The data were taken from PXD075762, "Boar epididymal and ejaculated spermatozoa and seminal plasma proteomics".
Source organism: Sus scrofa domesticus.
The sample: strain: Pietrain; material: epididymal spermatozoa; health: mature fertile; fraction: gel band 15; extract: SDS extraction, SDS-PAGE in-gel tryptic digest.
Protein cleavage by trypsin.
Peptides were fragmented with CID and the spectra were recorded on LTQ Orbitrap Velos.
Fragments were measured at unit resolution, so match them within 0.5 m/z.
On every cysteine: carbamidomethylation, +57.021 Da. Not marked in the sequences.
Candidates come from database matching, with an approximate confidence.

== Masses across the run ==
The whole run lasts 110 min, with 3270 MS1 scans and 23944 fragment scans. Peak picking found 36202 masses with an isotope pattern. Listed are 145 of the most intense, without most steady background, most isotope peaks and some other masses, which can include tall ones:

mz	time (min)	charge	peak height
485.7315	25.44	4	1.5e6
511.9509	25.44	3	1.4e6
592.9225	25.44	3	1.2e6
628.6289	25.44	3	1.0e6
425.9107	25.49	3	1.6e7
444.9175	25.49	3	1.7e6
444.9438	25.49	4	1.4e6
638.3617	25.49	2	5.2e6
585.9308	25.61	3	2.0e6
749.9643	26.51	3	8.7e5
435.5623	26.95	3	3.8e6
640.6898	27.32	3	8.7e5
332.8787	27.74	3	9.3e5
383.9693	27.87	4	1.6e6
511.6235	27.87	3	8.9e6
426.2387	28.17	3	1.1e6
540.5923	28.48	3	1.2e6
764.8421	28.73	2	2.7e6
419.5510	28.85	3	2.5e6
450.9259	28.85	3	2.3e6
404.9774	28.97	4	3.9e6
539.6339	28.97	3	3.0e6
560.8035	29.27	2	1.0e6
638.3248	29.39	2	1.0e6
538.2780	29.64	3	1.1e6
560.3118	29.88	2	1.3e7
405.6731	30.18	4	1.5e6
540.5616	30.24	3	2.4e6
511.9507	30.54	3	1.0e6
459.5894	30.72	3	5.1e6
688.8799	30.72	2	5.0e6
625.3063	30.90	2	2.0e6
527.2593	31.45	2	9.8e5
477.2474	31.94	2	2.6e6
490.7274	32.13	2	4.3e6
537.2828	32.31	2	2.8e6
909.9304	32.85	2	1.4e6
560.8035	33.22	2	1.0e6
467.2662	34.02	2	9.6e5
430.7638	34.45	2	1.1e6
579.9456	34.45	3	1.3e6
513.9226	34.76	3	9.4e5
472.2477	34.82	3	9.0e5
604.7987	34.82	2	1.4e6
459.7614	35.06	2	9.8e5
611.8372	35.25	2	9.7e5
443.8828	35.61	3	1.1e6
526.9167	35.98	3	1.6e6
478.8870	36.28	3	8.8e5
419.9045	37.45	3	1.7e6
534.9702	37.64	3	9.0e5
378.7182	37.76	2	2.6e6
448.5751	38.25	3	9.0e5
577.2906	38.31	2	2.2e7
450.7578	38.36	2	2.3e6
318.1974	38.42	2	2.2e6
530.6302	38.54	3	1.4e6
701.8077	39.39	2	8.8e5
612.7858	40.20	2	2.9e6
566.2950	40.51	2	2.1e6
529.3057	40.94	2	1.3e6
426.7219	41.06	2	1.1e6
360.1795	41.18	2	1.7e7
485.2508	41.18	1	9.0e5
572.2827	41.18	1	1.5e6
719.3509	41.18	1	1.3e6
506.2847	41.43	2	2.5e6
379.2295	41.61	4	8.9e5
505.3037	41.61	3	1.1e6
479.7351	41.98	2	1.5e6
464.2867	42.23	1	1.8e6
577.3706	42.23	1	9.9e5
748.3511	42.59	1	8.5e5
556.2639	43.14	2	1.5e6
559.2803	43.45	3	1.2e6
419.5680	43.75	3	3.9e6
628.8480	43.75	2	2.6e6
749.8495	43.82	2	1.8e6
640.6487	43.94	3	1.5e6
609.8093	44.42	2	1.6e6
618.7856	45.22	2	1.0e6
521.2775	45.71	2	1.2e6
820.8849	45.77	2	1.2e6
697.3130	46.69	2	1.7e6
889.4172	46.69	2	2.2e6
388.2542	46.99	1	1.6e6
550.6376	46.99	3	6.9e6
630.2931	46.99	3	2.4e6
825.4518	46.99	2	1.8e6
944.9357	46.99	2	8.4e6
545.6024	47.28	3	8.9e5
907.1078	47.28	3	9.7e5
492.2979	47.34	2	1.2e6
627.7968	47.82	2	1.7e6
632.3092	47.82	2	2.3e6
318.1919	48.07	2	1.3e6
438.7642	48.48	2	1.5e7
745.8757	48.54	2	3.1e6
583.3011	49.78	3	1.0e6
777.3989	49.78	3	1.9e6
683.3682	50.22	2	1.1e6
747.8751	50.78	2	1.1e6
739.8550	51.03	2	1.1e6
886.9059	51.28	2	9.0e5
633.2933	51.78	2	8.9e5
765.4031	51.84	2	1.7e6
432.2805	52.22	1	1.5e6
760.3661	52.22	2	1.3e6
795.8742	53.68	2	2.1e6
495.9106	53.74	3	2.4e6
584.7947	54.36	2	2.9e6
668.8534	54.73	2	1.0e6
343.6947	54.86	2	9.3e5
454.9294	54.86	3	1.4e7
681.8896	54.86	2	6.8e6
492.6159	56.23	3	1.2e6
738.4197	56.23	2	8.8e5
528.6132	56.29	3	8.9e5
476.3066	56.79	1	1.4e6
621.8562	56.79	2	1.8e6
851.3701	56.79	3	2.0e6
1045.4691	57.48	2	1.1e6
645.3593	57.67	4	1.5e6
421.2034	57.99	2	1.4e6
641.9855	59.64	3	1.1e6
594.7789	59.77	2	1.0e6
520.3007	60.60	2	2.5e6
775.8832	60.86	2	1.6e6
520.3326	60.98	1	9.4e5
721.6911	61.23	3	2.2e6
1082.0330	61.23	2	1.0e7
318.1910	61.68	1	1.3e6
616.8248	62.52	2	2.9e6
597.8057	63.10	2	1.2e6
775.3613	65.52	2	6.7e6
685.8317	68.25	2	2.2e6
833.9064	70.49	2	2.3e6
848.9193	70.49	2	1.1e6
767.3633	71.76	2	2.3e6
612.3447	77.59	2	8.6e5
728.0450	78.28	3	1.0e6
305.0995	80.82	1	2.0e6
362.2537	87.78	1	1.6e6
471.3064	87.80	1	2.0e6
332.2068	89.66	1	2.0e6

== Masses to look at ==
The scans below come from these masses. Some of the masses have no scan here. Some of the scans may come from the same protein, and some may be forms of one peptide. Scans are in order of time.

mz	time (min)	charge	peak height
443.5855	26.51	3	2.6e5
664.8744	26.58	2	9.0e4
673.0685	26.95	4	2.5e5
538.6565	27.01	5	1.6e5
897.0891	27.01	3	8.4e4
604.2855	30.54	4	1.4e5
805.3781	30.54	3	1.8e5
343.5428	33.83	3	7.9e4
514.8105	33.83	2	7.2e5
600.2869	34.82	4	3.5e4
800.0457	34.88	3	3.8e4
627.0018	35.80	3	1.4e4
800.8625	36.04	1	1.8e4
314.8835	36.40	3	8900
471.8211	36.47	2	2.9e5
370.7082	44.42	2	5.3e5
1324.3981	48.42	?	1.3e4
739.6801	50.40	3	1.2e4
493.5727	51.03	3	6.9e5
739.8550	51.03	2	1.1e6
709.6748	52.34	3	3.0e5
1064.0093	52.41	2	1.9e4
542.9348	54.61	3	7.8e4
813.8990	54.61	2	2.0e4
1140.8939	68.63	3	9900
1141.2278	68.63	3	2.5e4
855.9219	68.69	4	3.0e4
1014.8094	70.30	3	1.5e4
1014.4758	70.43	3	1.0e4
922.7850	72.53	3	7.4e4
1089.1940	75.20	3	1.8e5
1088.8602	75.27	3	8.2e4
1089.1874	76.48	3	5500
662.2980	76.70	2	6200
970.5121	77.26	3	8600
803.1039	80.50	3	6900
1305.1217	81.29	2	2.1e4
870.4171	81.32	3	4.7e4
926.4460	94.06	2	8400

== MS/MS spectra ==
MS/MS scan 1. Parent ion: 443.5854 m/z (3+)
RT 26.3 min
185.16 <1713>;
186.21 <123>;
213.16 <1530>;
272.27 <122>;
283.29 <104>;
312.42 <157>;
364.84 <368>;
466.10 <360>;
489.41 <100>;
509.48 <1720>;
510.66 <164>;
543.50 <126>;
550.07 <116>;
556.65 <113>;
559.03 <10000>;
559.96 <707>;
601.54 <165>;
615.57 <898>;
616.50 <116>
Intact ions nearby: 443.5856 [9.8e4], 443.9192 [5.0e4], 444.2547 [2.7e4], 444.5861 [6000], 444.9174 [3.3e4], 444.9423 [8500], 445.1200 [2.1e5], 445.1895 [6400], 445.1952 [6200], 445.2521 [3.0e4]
Peaks accounted for: [(364.84, "y7(2+)"), (466.10, "y9(2+) +SD"), (509.48, "y10(2+) +S"), (559.03, "y11(2+) +V"), (615.57, "y12(2+) +L"), (213.16, "b2 +VL"), (185.16, "a2")]
Assignment: VLVSSDGKPLADK
How sure: confident
Close rivals: -

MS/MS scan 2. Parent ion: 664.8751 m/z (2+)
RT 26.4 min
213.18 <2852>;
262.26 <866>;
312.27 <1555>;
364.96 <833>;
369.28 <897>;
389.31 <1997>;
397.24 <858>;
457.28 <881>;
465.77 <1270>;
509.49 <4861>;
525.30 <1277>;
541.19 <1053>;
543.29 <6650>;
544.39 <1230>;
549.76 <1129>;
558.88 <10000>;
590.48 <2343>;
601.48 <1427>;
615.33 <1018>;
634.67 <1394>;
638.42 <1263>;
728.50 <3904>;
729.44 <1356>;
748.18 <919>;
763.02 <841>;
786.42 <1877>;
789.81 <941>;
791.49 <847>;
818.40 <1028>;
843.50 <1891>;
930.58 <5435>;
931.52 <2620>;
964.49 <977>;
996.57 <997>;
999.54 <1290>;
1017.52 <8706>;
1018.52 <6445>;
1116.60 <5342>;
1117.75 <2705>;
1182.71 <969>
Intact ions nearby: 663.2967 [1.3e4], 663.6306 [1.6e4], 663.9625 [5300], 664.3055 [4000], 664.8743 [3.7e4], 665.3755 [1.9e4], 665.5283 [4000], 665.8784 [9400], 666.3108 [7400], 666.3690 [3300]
Same neutral mass as scan 1, in a different charge state and at about the same time. Shared peaks include scan 1's b2, y7(2+), y9(2+), y10(2+), y11(2+) and y12(2+).
Peaks accounted for: [(262.26, "y2 +DK"), (543.29, "y5 +PLA"), (728.50, "y7 +GK"), (364.96, "y7(2+)"), (843.50, "y8 +D"), (930.58, "y9 +S"), (465.77, "y9(2+)"), (1017.52, "y10 +S"), (509.49, "y10(2+)"), (1116.60, "y11 +V"), (558.88, "y11(2+)"), (615.33, "y12(2+) +L"), (213.18, "b2 +VL"), (312.27, "b3 +V"), (601.48, "b6 +SSD"), (786.42, "b8 +GK"), (996.57, "b10 +PL"), (1182.71, "b12 +AD"), (525.30, "y5-H2O"), (999.54, "y10-H2O"), (544.39, "y5+i"), (729.44, "y7+i"), (931.52, "y9+i"), (1018.52, "y10+i"), (1117.75, "y11+i")]
Assignment: VLVSSDGKPLADK
How sure: confident
Close rivals: -

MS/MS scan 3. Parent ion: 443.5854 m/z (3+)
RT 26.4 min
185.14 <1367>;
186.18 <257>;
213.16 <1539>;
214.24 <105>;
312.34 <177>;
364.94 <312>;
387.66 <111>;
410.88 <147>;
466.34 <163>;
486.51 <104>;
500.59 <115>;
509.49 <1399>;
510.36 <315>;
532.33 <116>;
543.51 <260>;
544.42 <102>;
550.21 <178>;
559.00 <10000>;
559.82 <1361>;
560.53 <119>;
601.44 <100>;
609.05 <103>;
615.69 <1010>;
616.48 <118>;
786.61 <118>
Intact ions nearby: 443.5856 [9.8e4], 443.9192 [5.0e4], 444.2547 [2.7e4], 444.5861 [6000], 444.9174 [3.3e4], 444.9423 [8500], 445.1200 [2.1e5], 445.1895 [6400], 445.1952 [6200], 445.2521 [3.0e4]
The same precursor as scan 1 and at about the same time. Shared peaks include scan 1's b2, y7(2+), y10(2+), y11(2+) and y12(2+).
Peaks accounted for: [(543.51, "y5"), (364.94, "y7(2+) +GK"), (509.49, "y10(2+) +SSD"), (559.00, "y11(2+) +V"), (615.69, "y12(2+) +L"), (213.16, "b2 +VL"), (185.14, "a2"), (544.42, "y5+i")]
Assignment: VLVSSDGKPLADK
How sure: confident
Close rivals: -

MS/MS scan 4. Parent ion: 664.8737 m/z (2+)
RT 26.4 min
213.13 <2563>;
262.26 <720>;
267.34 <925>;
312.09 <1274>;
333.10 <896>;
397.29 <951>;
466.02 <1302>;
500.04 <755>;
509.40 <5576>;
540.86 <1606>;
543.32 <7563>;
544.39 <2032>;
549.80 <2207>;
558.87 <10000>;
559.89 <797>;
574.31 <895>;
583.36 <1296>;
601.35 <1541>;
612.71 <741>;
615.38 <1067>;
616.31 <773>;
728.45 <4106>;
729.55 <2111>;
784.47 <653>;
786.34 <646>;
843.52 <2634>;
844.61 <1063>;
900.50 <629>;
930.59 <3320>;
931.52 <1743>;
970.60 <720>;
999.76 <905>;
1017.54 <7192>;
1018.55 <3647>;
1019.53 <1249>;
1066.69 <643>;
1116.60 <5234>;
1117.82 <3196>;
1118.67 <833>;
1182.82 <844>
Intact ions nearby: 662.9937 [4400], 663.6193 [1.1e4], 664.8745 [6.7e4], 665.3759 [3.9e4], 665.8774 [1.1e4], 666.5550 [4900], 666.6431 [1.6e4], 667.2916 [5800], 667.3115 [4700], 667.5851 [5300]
Same neutral mass as scan 1, at another charge and at about the same time. Recurring here: scan 1's b2, y9(2+), y10(2+), y11(2+) and y12(2+).
Peaks accounted for: [(262.26, "y2 +DK"), (333.10, "y3 +A"), (543.32, "y5 +PL"), (728.45, "y7 +GK"), (843.52, "y8 +D"), (930.59, "y9 +S"), (466.02, "y9(2+)"), (1017.54, "y10 +S"), (509.40, "y10(2+)"), (1116.60, "y11 +V"), (558.87, "y11(2+)"), (615.38, "y12(2+) +L"), (213.13, "b2 +VL"), (601.35, "b6"), (786.34, "b8 +GK"), (549.80, "y11-H2O(2+)"), (583.36, "b6-H2O"), (544.39, "y5+i"), (729.55, "y7+i"), (844.61, "y8+i"), (931.52, "y9+i"), (1018.55, "y10+i")]
Assignment: VLVSSDGKPLADK
How sure: confident
Close rivals: -

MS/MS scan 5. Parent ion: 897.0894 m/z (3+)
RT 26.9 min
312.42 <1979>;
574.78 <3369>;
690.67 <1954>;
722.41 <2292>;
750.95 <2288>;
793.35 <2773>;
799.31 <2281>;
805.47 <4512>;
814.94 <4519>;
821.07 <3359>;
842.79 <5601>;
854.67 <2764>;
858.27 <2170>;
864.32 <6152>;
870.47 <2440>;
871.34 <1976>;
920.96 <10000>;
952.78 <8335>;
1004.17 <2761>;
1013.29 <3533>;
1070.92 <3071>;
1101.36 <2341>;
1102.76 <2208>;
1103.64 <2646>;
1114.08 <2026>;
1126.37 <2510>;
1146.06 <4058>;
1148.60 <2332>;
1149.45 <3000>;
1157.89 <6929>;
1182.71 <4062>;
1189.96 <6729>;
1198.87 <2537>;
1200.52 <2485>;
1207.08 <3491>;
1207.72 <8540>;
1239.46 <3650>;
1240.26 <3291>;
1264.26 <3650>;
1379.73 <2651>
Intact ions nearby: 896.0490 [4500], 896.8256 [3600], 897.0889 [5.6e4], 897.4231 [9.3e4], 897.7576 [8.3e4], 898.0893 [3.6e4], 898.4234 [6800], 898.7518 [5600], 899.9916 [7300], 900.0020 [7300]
Compared with scan 2, this peptide measures about 1360.51 Da heavier. Shared peaks include scan 2's b3 and b12. Moved by the same mass, divided by the ion's charge: that scan's y9(2+) to 1146.06 (y19(2+) here), y11(2+) to 1239.46 (y21(2+) here).
Peaks accounted for: [(1101.36, "y8"), (1264.26, "y9 +Y"), (1379.73, "y10 +D"), (690.67, "y10(2+)"), (952.78, "y15(2+)"), (1102.76, "y18(2+) +DGK"), (1146.06, "y19(2+) +S"), (1239.46, "y21(2+) +VS"), (864.32, "y22(3+) +L"), (312.42, "b3 +VLV"), (1182.71, "b12"), (1198.87, "b21(2+)")]
Assignment: VLVSSDGKPLADKDYCNEEM[Oxidation]KM[Oxidation]K
How sure: probable
Close rivals: -

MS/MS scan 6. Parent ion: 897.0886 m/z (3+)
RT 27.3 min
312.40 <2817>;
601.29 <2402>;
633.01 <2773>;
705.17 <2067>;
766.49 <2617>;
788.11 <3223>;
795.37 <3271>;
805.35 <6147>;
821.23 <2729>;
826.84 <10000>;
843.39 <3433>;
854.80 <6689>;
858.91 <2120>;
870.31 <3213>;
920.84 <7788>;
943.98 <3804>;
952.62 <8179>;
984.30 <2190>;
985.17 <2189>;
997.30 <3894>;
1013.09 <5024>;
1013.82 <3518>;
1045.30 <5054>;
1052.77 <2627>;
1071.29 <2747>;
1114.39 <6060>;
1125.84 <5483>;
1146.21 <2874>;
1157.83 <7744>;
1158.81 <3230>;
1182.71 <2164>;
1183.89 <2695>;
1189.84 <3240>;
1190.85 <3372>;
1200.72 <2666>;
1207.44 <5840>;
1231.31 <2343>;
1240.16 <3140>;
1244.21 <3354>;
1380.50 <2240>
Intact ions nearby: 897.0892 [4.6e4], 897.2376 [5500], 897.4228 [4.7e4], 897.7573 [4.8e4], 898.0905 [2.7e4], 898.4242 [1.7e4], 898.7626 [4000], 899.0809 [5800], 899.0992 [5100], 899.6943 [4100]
Same precursor as scan 5 and at about the same time. Shared peaks include that scan's b3, b12, y15(2+) and y19(2+).
Peaks accounted for: [(633.01, "y9(2+)"), (952.62, "y15(2+)"), (1045.30, "y17(2+) +GK"), (1146.21, "y19(2+) +SD"), (1189.84, "y20(2+) +S"), (312.40, "b3 +VLV"), (601.29, "b6 +SSD"), (1182.71, "b12"), (795.37, "b15(2+) +KDY")]
Assignment: VLVSSDGKPLADKDYCNEEM[Oxidation]KM[Oxidation]K
How sure: probable
Close rivals: -

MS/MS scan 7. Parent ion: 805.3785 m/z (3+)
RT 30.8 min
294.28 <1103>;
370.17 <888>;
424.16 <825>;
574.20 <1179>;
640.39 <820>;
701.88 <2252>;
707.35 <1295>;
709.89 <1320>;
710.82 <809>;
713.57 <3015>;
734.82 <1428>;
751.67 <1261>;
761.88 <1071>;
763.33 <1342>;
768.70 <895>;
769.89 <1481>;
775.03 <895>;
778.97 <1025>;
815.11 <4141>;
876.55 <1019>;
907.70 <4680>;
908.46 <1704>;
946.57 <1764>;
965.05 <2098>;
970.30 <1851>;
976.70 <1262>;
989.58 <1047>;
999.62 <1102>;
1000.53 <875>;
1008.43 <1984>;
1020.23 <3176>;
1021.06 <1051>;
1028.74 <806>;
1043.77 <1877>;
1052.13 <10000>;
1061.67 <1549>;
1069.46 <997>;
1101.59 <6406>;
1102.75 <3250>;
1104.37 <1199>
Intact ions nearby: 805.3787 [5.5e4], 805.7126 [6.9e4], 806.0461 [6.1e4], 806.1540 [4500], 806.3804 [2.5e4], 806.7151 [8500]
Compared with scan 6, the neutral mass is about 275.13 Da lighter. Shifted by that mass, divided by the ion's charge: that scan's y15(2+) to 815.11 (y13(2+) here), y17(2+) to 907.70 (y15(2+) here), y19(2+) to 1008.43 (y17(2+) here), y20(2+) to 1052.13 (y18(2+) here).
Peaks accounted for: [(989.58, "y7"), (1104.37, "y8 +D"), (709.89, "y11(2+) +ADK"), (815.11, "y13(2+) +PL"), (907.70, "y15(2+) +GK"), (965.05, "y16(2+) +D"), (1008.43, "y17(2+) +S"), (1052.13, "y18(2+) +S"), (1101.59, "y19(2+) +V"), (734.82, "y19(3+)"), (713.57, "b14(2+)"), (999.62, "y17-H2O(2+)"), (640.39, "b7-H2O"), (294.28, "y2 or b3-H2O")]
Assignment: VLVSSDGKPLADKDYCNEEM[Oxidation]K
How sure: confident
Close rivals: -

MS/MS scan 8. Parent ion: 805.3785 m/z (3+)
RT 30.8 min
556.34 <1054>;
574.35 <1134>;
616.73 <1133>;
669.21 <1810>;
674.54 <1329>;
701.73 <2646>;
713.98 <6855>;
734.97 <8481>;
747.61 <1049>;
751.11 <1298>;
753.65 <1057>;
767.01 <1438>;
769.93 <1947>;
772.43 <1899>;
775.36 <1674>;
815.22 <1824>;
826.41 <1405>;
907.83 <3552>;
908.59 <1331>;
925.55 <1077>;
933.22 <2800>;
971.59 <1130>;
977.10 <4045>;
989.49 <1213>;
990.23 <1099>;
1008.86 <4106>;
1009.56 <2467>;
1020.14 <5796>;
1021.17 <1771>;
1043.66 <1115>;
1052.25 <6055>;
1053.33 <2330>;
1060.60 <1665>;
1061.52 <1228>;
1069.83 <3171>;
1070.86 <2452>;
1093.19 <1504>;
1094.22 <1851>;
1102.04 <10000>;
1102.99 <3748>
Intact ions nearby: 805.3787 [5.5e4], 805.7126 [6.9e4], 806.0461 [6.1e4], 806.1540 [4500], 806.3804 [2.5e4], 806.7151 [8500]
Same precursor as scan 7 and at about the same time. Recurring here: that scan's y7, y13(2+), y15(2+), y17(2+), y18(2+) and y19(3+).
Peaks accounted for: [(826.41, "y6"), (989.49, "y7 +Y"), (674.54, "y10(2+) +DKD"), (815.22, "y13(2+) +PLA"), (907.83, "y15(2+) +GK"), (1008.86, "y17(2+) +SD"), (1052.25, "y18(2+) +S"), (734.97, "y19(3+) +V")]
Assignment: VLVSSDGKPLADKDYCNEEM[Oxidation]K
How sure: probable
Close rivals: -

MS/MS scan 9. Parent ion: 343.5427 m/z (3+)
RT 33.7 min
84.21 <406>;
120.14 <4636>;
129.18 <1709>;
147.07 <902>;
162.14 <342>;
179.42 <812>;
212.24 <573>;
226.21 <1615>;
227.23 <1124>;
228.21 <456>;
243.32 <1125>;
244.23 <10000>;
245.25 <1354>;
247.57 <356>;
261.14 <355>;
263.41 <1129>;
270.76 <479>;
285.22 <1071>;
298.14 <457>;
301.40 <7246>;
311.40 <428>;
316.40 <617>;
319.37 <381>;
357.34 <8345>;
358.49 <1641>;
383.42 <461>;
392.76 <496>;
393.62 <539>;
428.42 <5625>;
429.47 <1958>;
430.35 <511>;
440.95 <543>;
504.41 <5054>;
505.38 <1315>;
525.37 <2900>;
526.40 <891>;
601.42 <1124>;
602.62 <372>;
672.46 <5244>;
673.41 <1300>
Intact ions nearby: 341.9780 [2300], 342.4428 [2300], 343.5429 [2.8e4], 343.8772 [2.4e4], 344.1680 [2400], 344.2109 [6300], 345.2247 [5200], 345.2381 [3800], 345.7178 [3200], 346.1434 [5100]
Peaks accounted for: [(147.07, "y1 +K"), (244.23, "y2 +P"), (357.34, "y3 +I"), (504.41, "y4 +F"), (601.42, "y5 +P"), (301.40, "y5(2+)"), (428.42, "b4"), (525.37, "b5 +P"), (263.41, "b5(2+)"), (129.18, "y1-H2O"), (226.21, "y2-H2O"), (179.42, "b3(2+) or y3(2+)"), (672.46, "y6 or b6"), (120.14, "imm(F)"), (358.49, "y3+i"), (429.47, "b4+i"), (505.38, "y4+i"), (526.40, "b5+i")]
Assignment: KVEAPFIPK
How sure: confident
Close rivals: -

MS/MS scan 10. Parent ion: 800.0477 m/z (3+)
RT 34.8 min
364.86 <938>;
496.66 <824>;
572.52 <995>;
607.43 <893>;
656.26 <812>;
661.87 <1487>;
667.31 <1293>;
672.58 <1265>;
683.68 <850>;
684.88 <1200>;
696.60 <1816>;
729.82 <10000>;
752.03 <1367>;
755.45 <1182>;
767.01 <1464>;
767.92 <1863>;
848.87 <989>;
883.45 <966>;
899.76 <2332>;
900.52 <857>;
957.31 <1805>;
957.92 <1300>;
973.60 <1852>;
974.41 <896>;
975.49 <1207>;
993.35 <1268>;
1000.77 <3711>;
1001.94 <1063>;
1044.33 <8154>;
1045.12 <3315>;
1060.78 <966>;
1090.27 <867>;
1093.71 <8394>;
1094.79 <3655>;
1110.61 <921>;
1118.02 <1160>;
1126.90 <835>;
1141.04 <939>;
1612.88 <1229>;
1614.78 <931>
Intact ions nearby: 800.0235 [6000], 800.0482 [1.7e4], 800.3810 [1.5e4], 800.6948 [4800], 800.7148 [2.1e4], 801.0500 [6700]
Compared with scan 7, the neutral mass is about 15.99 Da lighter. Shifted by that mass, divided by the ion's charge: that scan's y7 to 973.60, y15(2+) to 899.76, y16(2+) to 957.31, y17(2+) to 1000.77, y18(2+) to 1044.33.
Peaks accounted for: [(973.60, "y7"), (1612.88, "y13"), (899.76, "y15(2+) +GK"), (957.31, "y16(2+) +D"), (1000.77, "y17(2+) +S"), (667.31, "y17(3+)"), (1044.33, "y18(2+) +S"), (696.60, "y18(3+)"), (1093.71, "y19(2+) +V"), (729.82, "y19(3+)"), (883.45, "b9"), (656.26, "b13(2+)"), (1126.90, "b20(2+)"), (1141.04, "y20-H2O(2+)"), (974.41, "y7+i")]
Assignment: VLVSSDGKPLADKDYCNEEMK
How sure: confident
Close rivals: -

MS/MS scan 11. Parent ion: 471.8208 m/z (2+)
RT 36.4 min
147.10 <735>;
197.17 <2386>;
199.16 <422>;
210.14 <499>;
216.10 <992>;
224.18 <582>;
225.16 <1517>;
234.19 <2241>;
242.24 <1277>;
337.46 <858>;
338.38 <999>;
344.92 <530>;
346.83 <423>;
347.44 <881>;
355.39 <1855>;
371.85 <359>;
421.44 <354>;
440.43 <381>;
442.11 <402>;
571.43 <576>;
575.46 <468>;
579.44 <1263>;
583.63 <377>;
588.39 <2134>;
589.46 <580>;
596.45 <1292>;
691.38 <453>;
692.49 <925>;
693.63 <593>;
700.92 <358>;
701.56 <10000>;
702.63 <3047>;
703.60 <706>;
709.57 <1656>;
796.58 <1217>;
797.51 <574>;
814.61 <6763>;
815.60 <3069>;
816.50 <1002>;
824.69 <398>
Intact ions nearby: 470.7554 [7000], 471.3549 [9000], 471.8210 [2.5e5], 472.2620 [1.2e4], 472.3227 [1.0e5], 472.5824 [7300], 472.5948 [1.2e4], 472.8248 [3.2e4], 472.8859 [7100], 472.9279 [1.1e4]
Peaks accounted for: [(147.10, "y1 +K"), (234.19, "y2 +S"), (347.44, "y3 +L"), (588.39, "y5 +QI"), (701.56, "y6 +L"), (814.61, "y7 +L"), (242.24, "b2 +KL"), (355.39, "b3 +L"), (596.45, "b5 +QI"), (709.57, "b6 +L"), (796.58, "b7 +S"), (216.10, "y2-H2O"), (571.43, "y5-NH3"), (224.18, "b2-H2O"), (225.16, "b2-NH3"), (338.38, "b3-NH3"), (579.44, "b5-NH3"), (692.49, "b6-NH3"), (589.46, "y5+i"), (702.63, "y6+i"), (815.60, "y7+i")]
Assignment: KLLQILSK
How sure: probable
Close rivals: -

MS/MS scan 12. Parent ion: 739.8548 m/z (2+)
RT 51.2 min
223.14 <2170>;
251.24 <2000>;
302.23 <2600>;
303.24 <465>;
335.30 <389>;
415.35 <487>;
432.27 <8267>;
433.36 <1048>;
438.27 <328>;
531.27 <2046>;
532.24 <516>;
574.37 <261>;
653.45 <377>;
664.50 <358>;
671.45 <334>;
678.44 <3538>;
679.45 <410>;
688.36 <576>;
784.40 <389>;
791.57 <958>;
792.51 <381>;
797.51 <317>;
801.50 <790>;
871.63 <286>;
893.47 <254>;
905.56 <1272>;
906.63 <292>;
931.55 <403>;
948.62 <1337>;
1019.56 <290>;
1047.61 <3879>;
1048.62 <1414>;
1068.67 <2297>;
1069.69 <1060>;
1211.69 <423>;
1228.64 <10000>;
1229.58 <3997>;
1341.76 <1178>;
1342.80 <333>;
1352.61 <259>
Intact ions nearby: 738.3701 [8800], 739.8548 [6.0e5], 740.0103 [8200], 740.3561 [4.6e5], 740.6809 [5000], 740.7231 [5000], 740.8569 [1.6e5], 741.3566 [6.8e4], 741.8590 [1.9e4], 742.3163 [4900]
Peaks accounted for: [(335.30, "y2 +CR"), (432.27, "y3 +P"), (531.27, "y4 +V"), (678.44, "y5 +F"), (791.57, "y6 +L"), (905.56, "y7 +N"), (1068.67, "y8 +Y"), (1228.64, "y9 +C"), (1341.76, "y10 +I"), (251.24, "b2 +HI"), (574.37, "b4 +CY"), (688.36, "b5 +N"), (801.50, "b6 +L"), (948.62, "b7 +F"), (1047.61, "b8 +V"), (415.35, "y3-NH3"), (1211.69, "y9-NH3"), (784.40, "b6-NH3"), (931.55, "b7-NH3"), (223.14, "a2"), (1019.56, "a8"), (433.36, "y3+i"), (532.24, "y4+i"), (679.45, "y5+i"), (792.51, "y6+i"), (906.63, "y7+i"), (1048.62, "b8+i"), (1069.69, "y8+i"), (1229.58, "y9+i"), (1342.80, "y10+i")]
Assignment: HICYNLFVPCR
How sure: confident
Close rivals: -

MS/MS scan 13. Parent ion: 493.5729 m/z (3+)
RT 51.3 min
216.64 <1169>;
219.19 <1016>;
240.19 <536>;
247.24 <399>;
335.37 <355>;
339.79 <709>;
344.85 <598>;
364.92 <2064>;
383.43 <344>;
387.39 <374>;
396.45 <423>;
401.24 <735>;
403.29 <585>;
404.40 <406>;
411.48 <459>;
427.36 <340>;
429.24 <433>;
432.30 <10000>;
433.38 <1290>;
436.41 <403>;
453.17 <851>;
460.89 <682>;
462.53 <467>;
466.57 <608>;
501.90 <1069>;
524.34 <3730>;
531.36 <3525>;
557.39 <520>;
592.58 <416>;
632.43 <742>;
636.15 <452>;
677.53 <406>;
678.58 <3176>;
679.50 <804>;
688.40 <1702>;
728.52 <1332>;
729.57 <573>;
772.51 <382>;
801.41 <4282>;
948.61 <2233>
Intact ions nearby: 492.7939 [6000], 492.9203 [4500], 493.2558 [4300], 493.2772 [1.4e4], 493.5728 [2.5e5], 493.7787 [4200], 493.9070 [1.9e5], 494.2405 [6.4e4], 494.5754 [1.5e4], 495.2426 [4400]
Same neutral mass as scan 12, in a different charge state and at about the same time. The peaks in common include scan 12's b5, b6, b7, y2, y3, y4 and y5.
Peaks accounted for: [(335.37, "y2 +CR"), (432.30, "y3 +P"), (216.64, "y3(2+)"), (531.36, "y4 +V"), (678.58, "y5 +F"), (339.79, "y5(2+)"), (396.45, "y6(2+) +L"), (453.17, "y7(2+) +N"), (688.40, "b5"), (344.85, "b5(2+)"), (801.41, "b6 +L"), (401.24, "b6(2+)"), (948.61, "b7 +F"), (524.34, "b8(2+) +V"), (433.38, "y3+i"), (679.50, "y5+i")]
Assignment: HICYNLFVPCR
How sure: confident
Close rivals: -

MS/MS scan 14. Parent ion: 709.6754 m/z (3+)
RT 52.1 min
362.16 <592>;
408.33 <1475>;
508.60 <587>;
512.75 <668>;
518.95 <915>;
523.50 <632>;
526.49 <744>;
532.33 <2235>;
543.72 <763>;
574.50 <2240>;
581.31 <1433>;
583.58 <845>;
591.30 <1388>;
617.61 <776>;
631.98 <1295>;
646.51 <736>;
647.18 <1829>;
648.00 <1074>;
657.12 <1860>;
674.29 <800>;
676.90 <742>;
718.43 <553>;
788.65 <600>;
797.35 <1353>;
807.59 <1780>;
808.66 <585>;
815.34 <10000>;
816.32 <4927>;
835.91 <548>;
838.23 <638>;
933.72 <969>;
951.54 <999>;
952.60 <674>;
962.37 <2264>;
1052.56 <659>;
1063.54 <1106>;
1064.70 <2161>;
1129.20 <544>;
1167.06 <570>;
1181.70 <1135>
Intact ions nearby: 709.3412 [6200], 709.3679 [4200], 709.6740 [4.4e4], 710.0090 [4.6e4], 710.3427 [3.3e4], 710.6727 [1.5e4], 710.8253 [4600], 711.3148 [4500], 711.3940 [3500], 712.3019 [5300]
Peaks accounted for: [(718.43, "y5"), (815.34, "y6 +P"), (408.33, "y6(2+)"), (962.37, "y7 +M[Oxidation]"), (1063.54, "y8 +T"), (532.33, "y8(2+)"), (617.61, "y10(2+) +GI"), (581.31, "b5"), (807.59, "b7 +LI"), (951.54, "b9 +SG"), (1064.70, "b10 +I"), (583.58, "b11(2+) +T"), (657.12, "b12(2+) +M[Oxidation]"), (835.91, "b15(2+) +PTC"), (797.35, "y6-H2O"), (574.50, "b11-H2O(2+)"), (808.66, "b7+i"), (816.32, "y6+i"), (952.60, "b9+i")]
Assignment: AVHCLLISGITM[Oxidation]PTCM[Oxidation]YK
How sure: confident
Close rivals: -

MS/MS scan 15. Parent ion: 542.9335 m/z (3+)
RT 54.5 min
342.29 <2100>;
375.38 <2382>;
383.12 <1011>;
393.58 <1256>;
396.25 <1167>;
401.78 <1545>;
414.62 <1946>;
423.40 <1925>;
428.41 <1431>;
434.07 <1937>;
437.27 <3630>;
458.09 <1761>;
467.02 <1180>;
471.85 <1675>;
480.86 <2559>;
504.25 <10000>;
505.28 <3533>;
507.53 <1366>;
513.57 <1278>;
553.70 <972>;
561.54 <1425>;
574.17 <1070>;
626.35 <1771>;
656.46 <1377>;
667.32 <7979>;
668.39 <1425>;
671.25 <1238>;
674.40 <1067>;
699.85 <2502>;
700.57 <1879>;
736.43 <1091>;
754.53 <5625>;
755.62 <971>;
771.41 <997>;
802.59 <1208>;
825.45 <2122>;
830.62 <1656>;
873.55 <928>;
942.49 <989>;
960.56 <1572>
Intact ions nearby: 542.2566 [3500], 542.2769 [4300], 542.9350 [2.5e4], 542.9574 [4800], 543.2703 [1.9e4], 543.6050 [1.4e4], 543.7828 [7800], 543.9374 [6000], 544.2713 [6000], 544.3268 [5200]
Peaks accounted for: [(375.38, "y3 +SIR"), (504.25, "y4 +E"), (667.32, "y5 +Y"), (754.53, "y6 +S"), (825.45, "y7 +A"), (561.54, "b4"), (674.40, "b5 +L"), (802.59, "b6 +Q"), (401.78, "b6(2+)"), (873.55, "b7 +A"), (437.27, "b7(2+)"), (960.56, "b8 +S"), (480.86, "b8(2+)"), (396.25, "b3-H2O"), (656.46, "b5-H2O"), (505.28, "y4+i"), (668.39, "y5+i"), (755.62, "y6+i")]
Assignment: EHFFLQASYESIR
How sure: confident
Close rivals: -

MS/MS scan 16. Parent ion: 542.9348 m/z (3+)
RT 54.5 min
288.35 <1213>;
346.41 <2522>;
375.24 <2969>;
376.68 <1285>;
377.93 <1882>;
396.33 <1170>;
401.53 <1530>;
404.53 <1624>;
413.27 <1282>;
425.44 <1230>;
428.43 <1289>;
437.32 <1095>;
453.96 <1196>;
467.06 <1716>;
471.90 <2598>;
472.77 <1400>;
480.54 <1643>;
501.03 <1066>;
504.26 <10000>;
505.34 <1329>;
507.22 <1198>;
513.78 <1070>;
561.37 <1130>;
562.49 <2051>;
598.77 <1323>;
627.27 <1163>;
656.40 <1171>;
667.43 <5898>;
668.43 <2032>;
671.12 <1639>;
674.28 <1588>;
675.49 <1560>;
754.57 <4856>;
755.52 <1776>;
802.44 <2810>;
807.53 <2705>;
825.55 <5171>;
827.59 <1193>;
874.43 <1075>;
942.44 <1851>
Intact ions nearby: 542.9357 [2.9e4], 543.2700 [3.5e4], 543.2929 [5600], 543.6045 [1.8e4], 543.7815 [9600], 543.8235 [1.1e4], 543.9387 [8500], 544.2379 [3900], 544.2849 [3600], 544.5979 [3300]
Same precursor as scan 15 and at about the same time. Shared peaks include that scan's b5, b6, b7(2+), y3, y4, y5, y6 and y7.
Peaks accounted for: [(288.35, "y2 +IR"), (375.24, "y3 +S"), (504.26, "y4 +E"), (667.43, "y5 +Y"), (754.57, "y6 +S"), (377.93, "y6(2+)"), (825.55, "y7 +A"), (413.27, "y7(2+)"), (561.37, "b4"), (674.28, "b5 +L"), (802.44, "b6 +Q"), (437.32, "b7(2+) +A"), (562.49, "b9(2+) +SY"), (627.27, "b10(2+) +E"), (656.40, "b5-H2O"), (428.43, "b7-H2O(2+)"), (471.90, "b8-H2O(2+)"), (505.34, "y4+i"), (668.43, "y5+i"), (755.52, "y6+i")]
Assignment: EHFFLQASYESIR
How sure: confident
Close rivals: -

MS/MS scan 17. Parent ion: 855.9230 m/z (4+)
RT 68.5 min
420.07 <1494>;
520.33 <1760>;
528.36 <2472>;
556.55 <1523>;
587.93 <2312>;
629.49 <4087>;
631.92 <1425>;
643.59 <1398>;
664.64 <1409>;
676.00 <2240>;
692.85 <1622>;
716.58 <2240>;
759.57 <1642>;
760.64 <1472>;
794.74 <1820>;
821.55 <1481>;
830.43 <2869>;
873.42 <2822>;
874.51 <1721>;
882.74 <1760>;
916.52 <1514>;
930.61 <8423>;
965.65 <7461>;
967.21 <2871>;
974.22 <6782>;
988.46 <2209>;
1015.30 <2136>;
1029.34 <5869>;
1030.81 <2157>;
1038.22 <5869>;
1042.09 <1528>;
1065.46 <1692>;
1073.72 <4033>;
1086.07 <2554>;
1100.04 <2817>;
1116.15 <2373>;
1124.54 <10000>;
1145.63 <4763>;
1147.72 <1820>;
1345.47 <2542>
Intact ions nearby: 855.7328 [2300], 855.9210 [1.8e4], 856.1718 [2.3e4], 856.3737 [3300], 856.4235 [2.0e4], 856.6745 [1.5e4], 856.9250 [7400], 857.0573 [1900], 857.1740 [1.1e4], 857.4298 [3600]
Peaks accounted for: [(716.58, "y6"), (794.74, "y13(2+)"), (930.61, "y16(2+) +NSA"), (974.22, "y17(2+) +S"), (1038.22, "y18(2+) +Q"), (1073.72, "y19(2+) +A"), (1124.54, "y20(2+) +T"), (528.36, "b5"), (988.46, "b9"), (587.93, "b10(2+) +W"), (1029.34, "y18-H2O(2+)")]
Assignment: LDNQGKFNAWTAQSNSASEWLQIDLGSQRR
How sure: probable
Close rivals: -

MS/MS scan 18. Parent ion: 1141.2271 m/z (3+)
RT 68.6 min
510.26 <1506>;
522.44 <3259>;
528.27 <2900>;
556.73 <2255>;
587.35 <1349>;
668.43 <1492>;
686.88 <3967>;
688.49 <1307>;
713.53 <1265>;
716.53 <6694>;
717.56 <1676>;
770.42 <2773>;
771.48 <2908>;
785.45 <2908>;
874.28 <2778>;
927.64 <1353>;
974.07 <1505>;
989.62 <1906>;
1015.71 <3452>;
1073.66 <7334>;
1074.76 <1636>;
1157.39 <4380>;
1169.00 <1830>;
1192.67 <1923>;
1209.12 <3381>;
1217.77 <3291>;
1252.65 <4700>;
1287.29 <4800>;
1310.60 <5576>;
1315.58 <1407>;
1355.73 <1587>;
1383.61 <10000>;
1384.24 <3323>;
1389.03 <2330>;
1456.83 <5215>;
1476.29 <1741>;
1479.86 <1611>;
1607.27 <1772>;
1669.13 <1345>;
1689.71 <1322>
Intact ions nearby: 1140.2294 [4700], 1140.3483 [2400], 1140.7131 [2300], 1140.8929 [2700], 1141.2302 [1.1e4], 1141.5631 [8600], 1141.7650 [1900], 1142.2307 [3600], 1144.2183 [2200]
Against scan 17, the neutral mass is about 1.00 Da heavier. Recurring here: that scan's b5, y6, y17(2+) and y19(2+).
Peaks accounted for: [(716.53, "y6"), (974.07, "y17(2+)"), (1073.66, "y19(2+) +AQ"), (1252.65, "y22(2+) +AWT"), (1310.60, "y23(2+) +N[Deamidated]"), (1383.61, "y24(2+) +F"), (1476.29, "y26(2+) +GK"), (528.27, "b5"), (989.62, "b9"), (927.64, "y8-NH3"), (510.26, "b5-H2O"), (785.45, "b7-H2O"), (1287.29, "b23-H2O(2+)"), (717.56, "y6+i")]
Assignment: LDNQGKFN[Deamidated]AWTAQSNSASEWLQIDLGSQRR
How sure: possible
Close rivals: LDNQGKFNAWTAQ[Deamidated]SNSASEWLQIDLGSQRR, unlikely; LDNQGKFNAWTAQSNSASEWLQ[Deamidated]IDLGSQRR, unlikely; LDNQGKFNAWTAQSNSASEWLQIDLGSQ[Deamidated]RR, unlikely

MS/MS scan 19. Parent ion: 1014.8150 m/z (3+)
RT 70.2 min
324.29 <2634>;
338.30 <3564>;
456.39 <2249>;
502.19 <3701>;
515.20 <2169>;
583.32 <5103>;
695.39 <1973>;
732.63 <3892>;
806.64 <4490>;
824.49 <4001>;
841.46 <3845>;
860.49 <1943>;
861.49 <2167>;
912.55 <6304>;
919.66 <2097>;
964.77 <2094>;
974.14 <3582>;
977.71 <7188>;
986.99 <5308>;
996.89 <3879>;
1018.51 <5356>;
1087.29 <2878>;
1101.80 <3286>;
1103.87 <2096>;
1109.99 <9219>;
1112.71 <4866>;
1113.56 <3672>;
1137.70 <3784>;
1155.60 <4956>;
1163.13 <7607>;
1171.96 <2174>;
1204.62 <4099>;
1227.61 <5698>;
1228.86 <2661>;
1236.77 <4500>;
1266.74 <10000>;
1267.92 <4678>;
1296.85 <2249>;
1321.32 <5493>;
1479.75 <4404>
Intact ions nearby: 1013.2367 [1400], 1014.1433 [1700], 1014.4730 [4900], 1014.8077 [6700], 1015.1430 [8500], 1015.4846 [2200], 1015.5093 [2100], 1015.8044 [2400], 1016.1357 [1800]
Peaks accounted for: [(338.30, "y2 +YR"), (841.46, "y6"), (1112.71, "y9 +DGV"), (1227.61, "y10 +D"), (824.49, "y14(2+)"), (1171.96, "y20(2+)"), (861.49, "b7"), (964.77, "b17(2+)"), (695.39, "b19-H2O(3+) or b19-NH3(3+)"), (1113.56, "y9+i")]
Assignment: DFGHIQYVAAYKVAYSDDGVSWTEYR at M+2
How sure: likely
Close rivals: -

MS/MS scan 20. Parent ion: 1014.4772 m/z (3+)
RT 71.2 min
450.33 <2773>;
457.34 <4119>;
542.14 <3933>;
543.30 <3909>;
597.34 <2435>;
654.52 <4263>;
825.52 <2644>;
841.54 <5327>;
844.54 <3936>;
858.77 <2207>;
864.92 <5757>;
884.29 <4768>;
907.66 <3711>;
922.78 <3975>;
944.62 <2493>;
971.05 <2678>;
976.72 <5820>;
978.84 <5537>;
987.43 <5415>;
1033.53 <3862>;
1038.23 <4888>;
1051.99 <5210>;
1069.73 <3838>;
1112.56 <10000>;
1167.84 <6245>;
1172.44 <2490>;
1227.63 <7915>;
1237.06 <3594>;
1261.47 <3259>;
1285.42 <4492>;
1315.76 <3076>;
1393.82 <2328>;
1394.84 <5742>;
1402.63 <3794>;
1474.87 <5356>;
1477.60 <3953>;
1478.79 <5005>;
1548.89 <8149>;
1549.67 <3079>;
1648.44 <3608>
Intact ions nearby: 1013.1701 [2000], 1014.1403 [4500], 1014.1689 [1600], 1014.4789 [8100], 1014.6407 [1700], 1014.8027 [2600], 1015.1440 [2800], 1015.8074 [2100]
Peaks accounted for: [(841.54, "y6"), (1112.56, "y9 +DGV"), (1227.63, "y10 +D"), (1477.60, "y12 +YS"), (1548.89, "y13 +A"), (1172.44, "y20(2+)"), (457.34, "b4"), (1393.82, "b12"), (907.66, "b16(2+)"), (1237.06, "b22(2+)"), (825.52, "b22(3+)"), (858.77, "b23(3+) +T"), (450.33, "y3-NH3")]
Assignment: DFGHIQYVAAYKVAYSDDGVSWTEYR at M+1
How sure: probable
Close rivals: -

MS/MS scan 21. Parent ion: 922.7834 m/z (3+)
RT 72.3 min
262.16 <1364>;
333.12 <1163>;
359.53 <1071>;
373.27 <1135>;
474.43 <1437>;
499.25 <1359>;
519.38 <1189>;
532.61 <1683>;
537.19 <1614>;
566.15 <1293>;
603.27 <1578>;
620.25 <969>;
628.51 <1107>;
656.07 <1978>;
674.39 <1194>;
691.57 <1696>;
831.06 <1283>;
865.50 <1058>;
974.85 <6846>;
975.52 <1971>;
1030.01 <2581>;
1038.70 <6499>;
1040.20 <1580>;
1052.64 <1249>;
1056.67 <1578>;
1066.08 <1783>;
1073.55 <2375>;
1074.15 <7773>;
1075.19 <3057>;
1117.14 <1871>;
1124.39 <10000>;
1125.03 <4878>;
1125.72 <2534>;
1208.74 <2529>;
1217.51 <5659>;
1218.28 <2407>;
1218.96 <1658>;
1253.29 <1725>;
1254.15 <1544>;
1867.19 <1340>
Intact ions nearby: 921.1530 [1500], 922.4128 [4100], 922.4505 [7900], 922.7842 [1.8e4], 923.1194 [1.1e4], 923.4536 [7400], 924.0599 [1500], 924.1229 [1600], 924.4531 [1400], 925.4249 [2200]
Against scan 17, the neutral mass is about 654.33 Da lighter. Shared peaks include scan 17's y18(2+), y19(2+) and y20(2+).
Peaks accounted for: [(359.53, "y6(2+)"), (1073.55, "y9 +QID"), (537.19, "y9(2+)"), (974.85, "y17(2+)"), (1038.70, "y18(2+) +Q"), (1074.15, "y19(2+) +A"), (1124.39, "y20(2+) +T"), (1217.51, "y21(2+) +W"), (1253.29, "y22(2+) +A"), (262.16, "b2 +FN"), (333.12, "b3 +A"), (519.38, "b4 +W"), (620.25, "b5 +T"), (1218.96, "b22(2+)"), (1056.67, "y9-NH3"), (1208.74, "y21-H2O(2+)"), (603.27, "b5-NH3"), (674.39, "b6-NH3")]
Assignment: FNAWTAQSNSASEWLQIDLGSQ[Deamidated]RR
How sure: likely
Close rivals: FNAWTAQSNSASEWLQ[Deamidated]IDLGSQRR, unlikely

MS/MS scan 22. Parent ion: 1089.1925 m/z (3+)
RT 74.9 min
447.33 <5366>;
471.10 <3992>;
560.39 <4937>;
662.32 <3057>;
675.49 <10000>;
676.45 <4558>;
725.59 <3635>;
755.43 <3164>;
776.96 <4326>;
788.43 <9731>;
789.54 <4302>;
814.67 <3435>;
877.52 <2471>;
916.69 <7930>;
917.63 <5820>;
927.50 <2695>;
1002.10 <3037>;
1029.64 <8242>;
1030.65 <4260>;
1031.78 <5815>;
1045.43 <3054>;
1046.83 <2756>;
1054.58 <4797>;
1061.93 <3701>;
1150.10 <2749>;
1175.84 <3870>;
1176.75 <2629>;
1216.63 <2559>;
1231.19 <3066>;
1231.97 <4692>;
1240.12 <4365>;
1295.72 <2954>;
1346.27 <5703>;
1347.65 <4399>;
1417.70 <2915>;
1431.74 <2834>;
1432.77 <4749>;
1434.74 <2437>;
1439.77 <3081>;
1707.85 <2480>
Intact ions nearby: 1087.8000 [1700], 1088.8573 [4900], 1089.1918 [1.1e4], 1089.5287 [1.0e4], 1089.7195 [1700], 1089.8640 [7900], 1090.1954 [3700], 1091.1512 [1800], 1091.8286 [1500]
Peaks accounted for: [(447.33, "y4"), (560.39, "y5 +L"), (675.49, "y6 +D"), (788.43, "y7 +I"), (916.69, "y8 +Q"), (1029.64, "y9 +L"), (1431.74, "y12 +SEW"), (1231.97, "y22(2+)"), (471.10, "b4"), (1295.72, "b23(2+)"), (676.45, "y6+i"), (789.54, "y7+i"), (1030.65, "y9+i")]
Assignment: LDNQGKFNAWTAQSNSASEWLQIDLGSQR at M+1
How sure: unlikely
Close rivals: LDNQGKFNAWTAQSNSASEWLQ[Deamidated]IDLGSQR, unlikely; LDNQGKFNAWTAQSN[Deamidated]SASEWLQIDLGSQR, unlikely; LDNQGKFNAWTAQ[Deamidated]SNSASEWLQIDLGSQR, unlikely

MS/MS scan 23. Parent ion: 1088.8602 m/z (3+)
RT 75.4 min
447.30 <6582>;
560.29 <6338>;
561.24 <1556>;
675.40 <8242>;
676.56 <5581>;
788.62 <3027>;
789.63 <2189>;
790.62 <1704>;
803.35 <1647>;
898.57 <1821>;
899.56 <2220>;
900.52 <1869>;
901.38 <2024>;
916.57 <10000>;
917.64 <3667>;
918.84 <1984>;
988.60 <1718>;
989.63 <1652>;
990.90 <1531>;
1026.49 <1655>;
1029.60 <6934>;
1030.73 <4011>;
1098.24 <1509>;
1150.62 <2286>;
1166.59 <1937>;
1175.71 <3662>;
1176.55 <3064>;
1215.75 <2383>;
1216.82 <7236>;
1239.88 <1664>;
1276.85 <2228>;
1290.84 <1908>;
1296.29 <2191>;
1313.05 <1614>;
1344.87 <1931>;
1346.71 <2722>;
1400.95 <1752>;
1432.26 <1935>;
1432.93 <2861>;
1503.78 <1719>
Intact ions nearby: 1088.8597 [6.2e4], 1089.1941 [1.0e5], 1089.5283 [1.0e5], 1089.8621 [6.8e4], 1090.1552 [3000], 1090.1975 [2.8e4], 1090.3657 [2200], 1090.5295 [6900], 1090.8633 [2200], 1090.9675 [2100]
Peaks accounted for: [(447.30, "y4"), (560.29, "y5 +L"), (675.40, "y6 +D"), (788.62, "y7 +I"), (916.57, "y8 +Q"), (1029.60, "y9 +L"), (1215.75, "y10 +W"), (803.35, "b7"), (988.60, "b9 +NA"), (1346.71, "b12 +WTA"), (898.57, "y8-H2O"), (1400.95, "b25-H2O(2+)"), (899.56, "y8-NH3 or b8-H2O"), (1344.87, "y11 or b24-NH3(2+)"), (561.24, "y5+i"), (1030.73, "y9+i")]
Assignment: LDNQGKFNAWTAQSNSASEWLQIDLGSQR
How sure: probable
Close rivals: -

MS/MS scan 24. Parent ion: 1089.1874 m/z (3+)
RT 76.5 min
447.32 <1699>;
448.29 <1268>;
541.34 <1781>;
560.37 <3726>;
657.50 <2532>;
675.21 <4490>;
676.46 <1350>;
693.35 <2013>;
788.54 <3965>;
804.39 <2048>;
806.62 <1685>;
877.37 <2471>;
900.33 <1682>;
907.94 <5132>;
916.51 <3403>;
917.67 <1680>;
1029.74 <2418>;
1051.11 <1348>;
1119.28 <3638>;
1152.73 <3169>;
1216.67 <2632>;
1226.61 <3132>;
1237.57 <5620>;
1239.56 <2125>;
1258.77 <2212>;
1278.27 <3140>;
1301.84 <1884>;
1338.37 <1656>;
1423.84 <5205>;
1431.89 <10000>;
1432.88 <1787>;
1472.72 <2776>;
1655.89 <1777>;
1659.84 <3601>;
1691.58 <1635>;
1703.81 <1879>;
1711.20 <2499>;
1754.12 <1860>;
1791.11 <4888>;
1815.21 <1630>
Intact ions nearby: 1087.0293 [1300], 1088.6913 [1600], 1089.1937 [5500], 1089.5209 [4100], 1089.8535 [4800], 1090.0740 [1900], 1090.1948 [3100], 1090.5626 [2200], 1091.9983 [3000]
Peaks accounted for: [(447.32, "y4"), (560.37, "y5 +L"), (675.21, "y6 +D"), (788.54, "y7 +I"), (916.51, "y8 +Q"), (1029.74, "y9 +L"), (1431.89, "y12 +SEW"), (1703.81, "y15 +NSA"), (1791.11, "y16 +S"), (657.50, "b6"), (804.39, "b7 +F"), (1119.28, "b20(2+)"), (1239.56, "b22(2+) +LQ"), (1258.77, "b11-H2O"), (917.67, "y8+i"), (1432.88, "y12+i")]
Assignment: LDN[Deamidated]QGKFNAWTAQSNSASEWLQIDLGSQR
How sure: unlikely
Close rivals: LDNQGKFN[Deamidated]AWTAQSNSASEWLQIDLGSQR, unlikely; LDNQ[Deamidated]GKFNAWTAQSNSASEWLQIDLGSQR, unlikely; LDNQGKFNAWTAQ[Deamidated]SNSASEWLQIDLGSQR, unlikely

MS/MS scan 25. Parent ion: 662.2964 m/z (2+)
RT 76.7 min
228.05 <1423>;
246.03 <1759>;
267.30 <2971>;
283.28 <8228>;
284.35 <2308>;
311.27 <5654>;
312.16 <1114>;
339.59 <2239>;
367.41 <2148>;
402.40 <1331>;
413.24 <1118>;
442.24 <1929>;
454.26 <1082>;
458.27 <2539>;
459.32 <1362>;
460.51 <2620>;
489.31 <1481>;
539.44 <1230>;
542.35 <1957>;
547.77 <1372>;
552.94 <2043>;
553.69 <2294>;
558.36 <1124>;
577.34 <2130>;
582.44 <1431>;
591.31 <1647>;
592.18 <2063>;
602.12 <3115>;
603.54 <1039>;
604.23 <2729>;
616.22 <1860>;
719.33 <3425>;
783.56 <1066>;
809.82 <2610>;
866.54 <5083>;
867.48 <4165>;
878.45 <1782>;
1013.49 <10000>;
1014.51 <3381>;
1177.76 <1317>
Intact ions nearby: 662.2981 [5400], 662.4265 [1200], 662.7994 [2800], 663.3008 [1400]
Peaks accounted for: -
Assignment: unknown

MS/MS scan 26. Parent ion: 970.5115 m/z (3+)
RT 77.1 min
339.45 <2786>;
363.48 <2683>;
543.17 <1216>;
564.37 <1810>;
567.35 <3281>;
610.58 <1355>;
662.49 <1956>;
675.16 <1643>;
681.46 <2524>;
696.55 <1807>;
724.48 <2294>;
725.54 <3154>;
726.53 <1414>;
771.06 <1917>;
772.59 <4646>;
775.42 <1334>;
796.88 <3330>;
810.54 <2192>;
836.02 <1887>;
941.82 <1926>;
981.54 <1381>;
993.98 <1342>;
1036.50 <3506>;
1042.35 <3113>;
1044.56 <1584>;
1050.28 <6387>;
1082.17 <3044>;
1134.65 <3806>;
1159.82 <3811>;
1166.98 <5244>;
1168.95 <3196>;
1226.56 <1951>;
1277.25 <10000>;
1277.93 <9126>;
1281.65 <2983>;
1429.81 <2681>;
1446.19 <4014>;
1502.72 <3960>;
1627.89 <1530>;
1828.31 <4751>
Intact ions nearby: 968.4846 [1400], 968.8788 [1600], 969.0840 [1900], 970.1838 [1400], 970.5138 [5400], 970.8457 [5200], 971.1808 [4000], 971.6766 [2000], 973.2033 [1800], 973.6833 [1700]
Peaks accounted for: [(725.54, "y6"), (363.48, "y6(2+)"), (941.82, "y8 +TD"), (1168.95, "y10 +QV"), (1281.65, "y11 +I"), (993.98, "y17(2+)"), (1050.28, "y18(2+) +L"), (810.54, "b7"), (1036.50, "b9 +LI"), (1627.89, "b14"), (339.45, "b3-H2O"), (1134.65, "b10-NH3"), (726.53, "y6+i")]
Assignment: DLKPENLLIDQQGYIQVTDFGFAKR at M+1
How sure: possible
Close rivals: DLKPENLLIDQQGYIQ[Deamidated]VTDFGFAKR, unlikely; DLKPENLLIDQQ[Deamidated]GYIQVTDFGFAKR, unlikely; DLKPENLLIDQ[Deamidated]QGYIQVTDFGFAKR, unlikely

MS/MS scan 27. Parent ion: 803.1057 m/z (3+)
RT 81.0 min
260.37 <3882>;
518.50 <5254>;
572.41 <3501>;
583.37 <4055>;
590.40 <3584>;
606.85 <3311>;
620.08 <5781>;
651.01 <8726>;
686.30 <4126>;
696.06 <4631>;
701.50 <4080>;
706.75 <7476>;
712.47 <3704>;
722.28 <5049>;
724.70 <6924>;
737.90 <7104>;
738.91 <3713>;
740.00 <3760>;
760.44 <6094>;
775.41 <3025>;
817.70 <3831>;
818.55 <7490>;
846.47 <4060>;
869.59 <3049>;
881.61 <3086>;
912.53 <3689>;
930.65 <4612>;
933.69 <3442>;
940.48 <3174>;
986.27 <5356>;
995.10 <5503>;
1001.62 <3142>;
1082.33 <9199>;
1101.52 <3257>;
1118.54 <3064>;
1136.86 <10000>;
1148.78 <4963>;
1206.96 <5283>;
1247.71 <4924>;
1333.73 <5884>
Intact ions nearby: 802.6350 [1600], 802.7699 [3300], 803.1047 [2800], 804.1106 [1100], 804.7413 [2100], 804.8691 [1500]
Peaks accounted for: -
Assignment: no peptide assigned

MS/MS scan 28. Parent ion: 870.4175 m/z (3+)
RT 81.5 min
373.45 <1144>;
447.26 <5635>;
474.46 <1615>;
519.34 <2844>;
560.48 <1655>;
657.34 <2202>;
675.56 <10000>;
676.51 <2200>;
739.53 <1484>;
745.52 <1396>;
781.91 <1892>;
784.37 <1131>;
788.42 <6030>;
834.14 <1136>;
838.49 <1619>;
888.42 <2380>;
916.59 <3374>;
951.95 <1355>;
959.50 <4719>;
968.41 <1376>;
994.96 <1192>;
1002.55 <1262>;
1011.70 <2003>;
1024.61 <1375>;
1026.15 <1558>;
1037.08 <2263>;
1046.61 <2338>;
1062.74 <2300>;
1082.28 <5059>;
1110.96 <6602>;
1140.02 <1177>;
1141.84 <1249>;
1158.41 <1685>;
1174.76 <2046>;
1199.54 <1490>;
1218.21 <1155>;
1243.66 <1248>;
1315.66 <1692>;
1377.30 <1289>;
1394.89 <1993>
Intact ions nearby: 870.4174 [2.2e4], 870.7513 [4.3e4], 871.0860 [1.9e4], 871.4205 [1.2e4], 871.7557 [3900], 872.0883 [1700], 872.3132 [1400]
Against scan 23, this peptide measures about 655.33 Da lighter. Recurring here: that scan's y4, y5, y6, y7 and y8.
Peaks accounted for: [(447.26, "y4"), (560.48, "y5 +L"), (675.56, "y6 +D"), (788.42, "y7 +I"), (916.59, "y8 +Q"), (1174.76, "y21(2+)"), (519.34, "b4"), (968.41, "b17(2+)"), (1082.28, "b19(2+) +DL"), (1110.96, "b20(2+) +G"), (1218.21, "b22(2+) +SQ"), (657.34, "y6-H2O"), (1011.70, "y9-H2O"), (1037.08, "y19-H2O(2+)"), (888.42, "b8-H2O"), (1002.55, "b9-H2O"), (781.91, "b14-H2O(2+)"), (838.49, "b15-H2O(2+)"), (676.51, "y6+i")]
Assignment: FNAWTAQSNSASEWLQIDLGSQR
How sure: probable
Close rivals: -

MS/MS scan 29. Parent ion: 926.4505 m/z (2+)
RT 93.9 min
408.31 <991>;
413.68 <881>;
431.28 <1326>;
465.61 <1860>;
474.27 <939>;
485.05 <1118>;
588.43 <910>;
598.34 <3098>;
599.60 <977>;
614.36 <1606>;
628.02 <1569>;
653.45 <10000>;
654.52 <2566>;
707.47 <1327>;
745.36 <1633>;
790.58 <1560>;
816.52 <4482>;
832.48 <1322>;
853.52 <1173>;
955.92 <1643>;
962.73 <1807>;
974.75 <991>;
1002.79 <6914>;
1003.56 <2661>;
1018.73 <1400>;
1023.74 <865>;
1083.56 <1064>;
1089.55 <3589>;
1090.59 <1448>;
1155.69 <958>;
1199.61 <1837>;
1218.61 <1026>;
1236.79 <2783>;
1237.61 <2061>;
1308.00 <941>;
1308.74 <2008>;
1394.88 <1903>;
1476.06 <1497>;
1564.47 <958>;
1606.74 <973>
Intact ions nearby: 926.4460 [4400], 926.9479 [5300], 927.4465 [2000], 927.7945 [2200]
Peaks accounted for: [(653.45, "y5"), (816.52, "y6 +Y"), (1002.79, "y7 +W"), (1089.55, "y8 +S"), (1236.79, "y9 +F"), (1394.88, "y11 +SA"), (1199.61, "b10"), (1606.74, "b13 +PFY"), (1218.61, "y9-H2O"), (598.34, "b6-H2O"), (832.48, "b8-H2O"), (588.43, "a6"), (745.36, "b7-H2O or y12-H2O(2+)"), (654.52, "y5+i"), (1090.59, "y8+i"), (1237.61, "y9+i")]
Assignment: TWGLSAFSWYPFYAR
How sure: confident
Close rivals: -

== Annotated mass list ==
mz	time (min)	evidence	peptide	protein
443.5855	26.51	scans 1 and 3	VLVSSDGKPLADK	RNASE9
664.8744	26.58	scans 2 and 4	VLVSSDGKPLADK	RNASE9
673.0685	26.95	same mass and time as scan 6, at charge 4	VLVSSDGKPLADKDYCNEEM[Oxidation]KM[Oxidation]K	RNASE9
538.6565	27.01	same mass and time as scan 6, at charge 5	VLVSSDGKPLADKDYCNEEM[Oxidation]KM[Oxidation]K	RNASE9
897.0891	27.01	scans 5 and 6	VLVSSDGKPLADKDYCNEEM[Oxidation]KM[Oxidation]K	RNASE9
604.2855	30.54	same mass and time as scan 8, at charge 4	VLVSSDGKPLADKDYCNEEM[Oxidation]K	RNASE9
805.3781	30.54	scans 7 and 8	VLVSSDGKPLADKDYCNEEM[Oxidation]K	RNASE9
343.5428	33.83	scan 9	KVEAPFIPK	PRKACA (or a close relative)
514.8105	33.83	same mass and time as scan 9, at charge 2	KVEAPFIPK	PRKACA (or a close relative)
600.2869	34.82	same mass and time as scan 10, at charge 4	VLVSSDGKPLADKDYCNEEMK	RNASE9
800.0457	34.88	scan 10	VLVSSDGKPLADKDYCNEEMK	RNASE9
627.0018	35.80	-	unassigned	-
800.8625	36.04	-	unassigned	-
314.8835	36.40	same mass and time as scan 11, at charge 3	KLLQILSK	-
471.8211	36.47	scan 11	KLLQILSK	-
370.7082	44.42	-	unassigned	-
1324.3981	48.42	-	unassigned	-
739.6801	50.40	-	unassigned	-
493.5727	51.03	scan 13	HICYNLFVPCR	RNASE9
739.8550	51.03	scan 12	HICYNLFVPCR	RNASE9
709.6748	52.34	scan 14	AVHCLLISGITM[Oxidation]PTCM[Oxidation]YK	RNASE9
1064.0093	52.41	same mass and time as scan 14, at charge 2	AVHCLLISGITM[Oxidation]PTCM[Oxidation]YK	RNASE9
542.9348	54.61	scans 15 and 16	EHFFLQASYESIR	RNASE9
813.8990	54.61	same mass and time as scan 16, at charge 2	EHFFLQASYESIR	RNASE9
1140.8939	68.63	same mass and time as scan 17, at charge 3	LDNQGKFNAWTAQSNSASEWLQIDLGSQRR	MFGE8
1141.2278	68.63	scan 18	LDNQGKFN[Deamidated]AWTAQSNSASEWLQIDLGSQRR (uncertain)	MFGE8, if the peptide is right
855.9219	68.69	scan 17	LDNQGKFNAWTAQSNSASEWLQIDLGSQRR	MFGE8
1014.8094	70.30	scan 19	DFGHIQYVAAYKVAYSDDGVSWTEYR at M+2 (uncertain)	MFGE8, if the peptide is right
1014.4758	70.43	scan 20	DFGHIQYVAAYKVAYSDDGVSWTEYR at M+1	MFGE8
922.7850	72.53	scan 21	FNAWTAQSNSASEWLQIDLGSQ[Deamidated]RR (site uncertain)	MFGE8
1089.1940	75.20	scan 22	LDNQGKFNAWTAQSNSASEWLQIDLGSQR at M+1 (only a guess)	MFGE8, if the peptide is right
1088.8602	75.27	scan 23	LDNQGKFNAWTAQSNSASEWLQIDLGSQR	MFGE8
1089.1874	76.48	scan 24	LDN[Deamidated]QGKFNAWTAQSNSASEWLQIDLGSQR (only a guess)	MFGE8, if the peptide is right
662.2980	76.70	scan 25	unassigned	-
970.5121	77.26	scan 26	DLKPENLLIDQQGYIQVTDFGFAKR at M+1 (modification uncertain)	PRKACA
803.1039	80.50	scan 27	unassigned	-
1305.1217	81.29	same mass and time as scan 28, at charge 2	FNAWTAQSNSASEWLQIDLGSQR	MFGE8
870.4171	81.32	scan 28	FNAWTAQSNSASEWLQIDLGSQR	MFGE8
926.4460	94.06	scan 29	TWGLSAFSWYPFYAR	MFGE8

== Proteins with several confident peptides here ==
- Scans 1, 2, 3, 4, 5, 6, 7, 8, 10, 12, 13, 14, 15 and 16: 6 peptides of Inactive ribonuclease-like protein 9 (RNASE9, A0A8D0YG19). These scans cover residues 101-123, 134-157 and 172-189 of its 221 residues.
- Scans 9 and 26: 2 peptides of cAMP-dependent protein kinase catalytic subunit alpha (PRKACA, P36887). These scans cover residues 167-191 and 310-318 of its 351 residues. 1 of the peptides could also come from a close relative.
- Scans 17, 20, 21, 23, 28 and 29: 6 peptides of Lactadherin (MFGE8, P79385). These scans cover residues 276-320 and 331-356 of its 409 residues. Scans 18, 19, 22 and 24 may belong here too.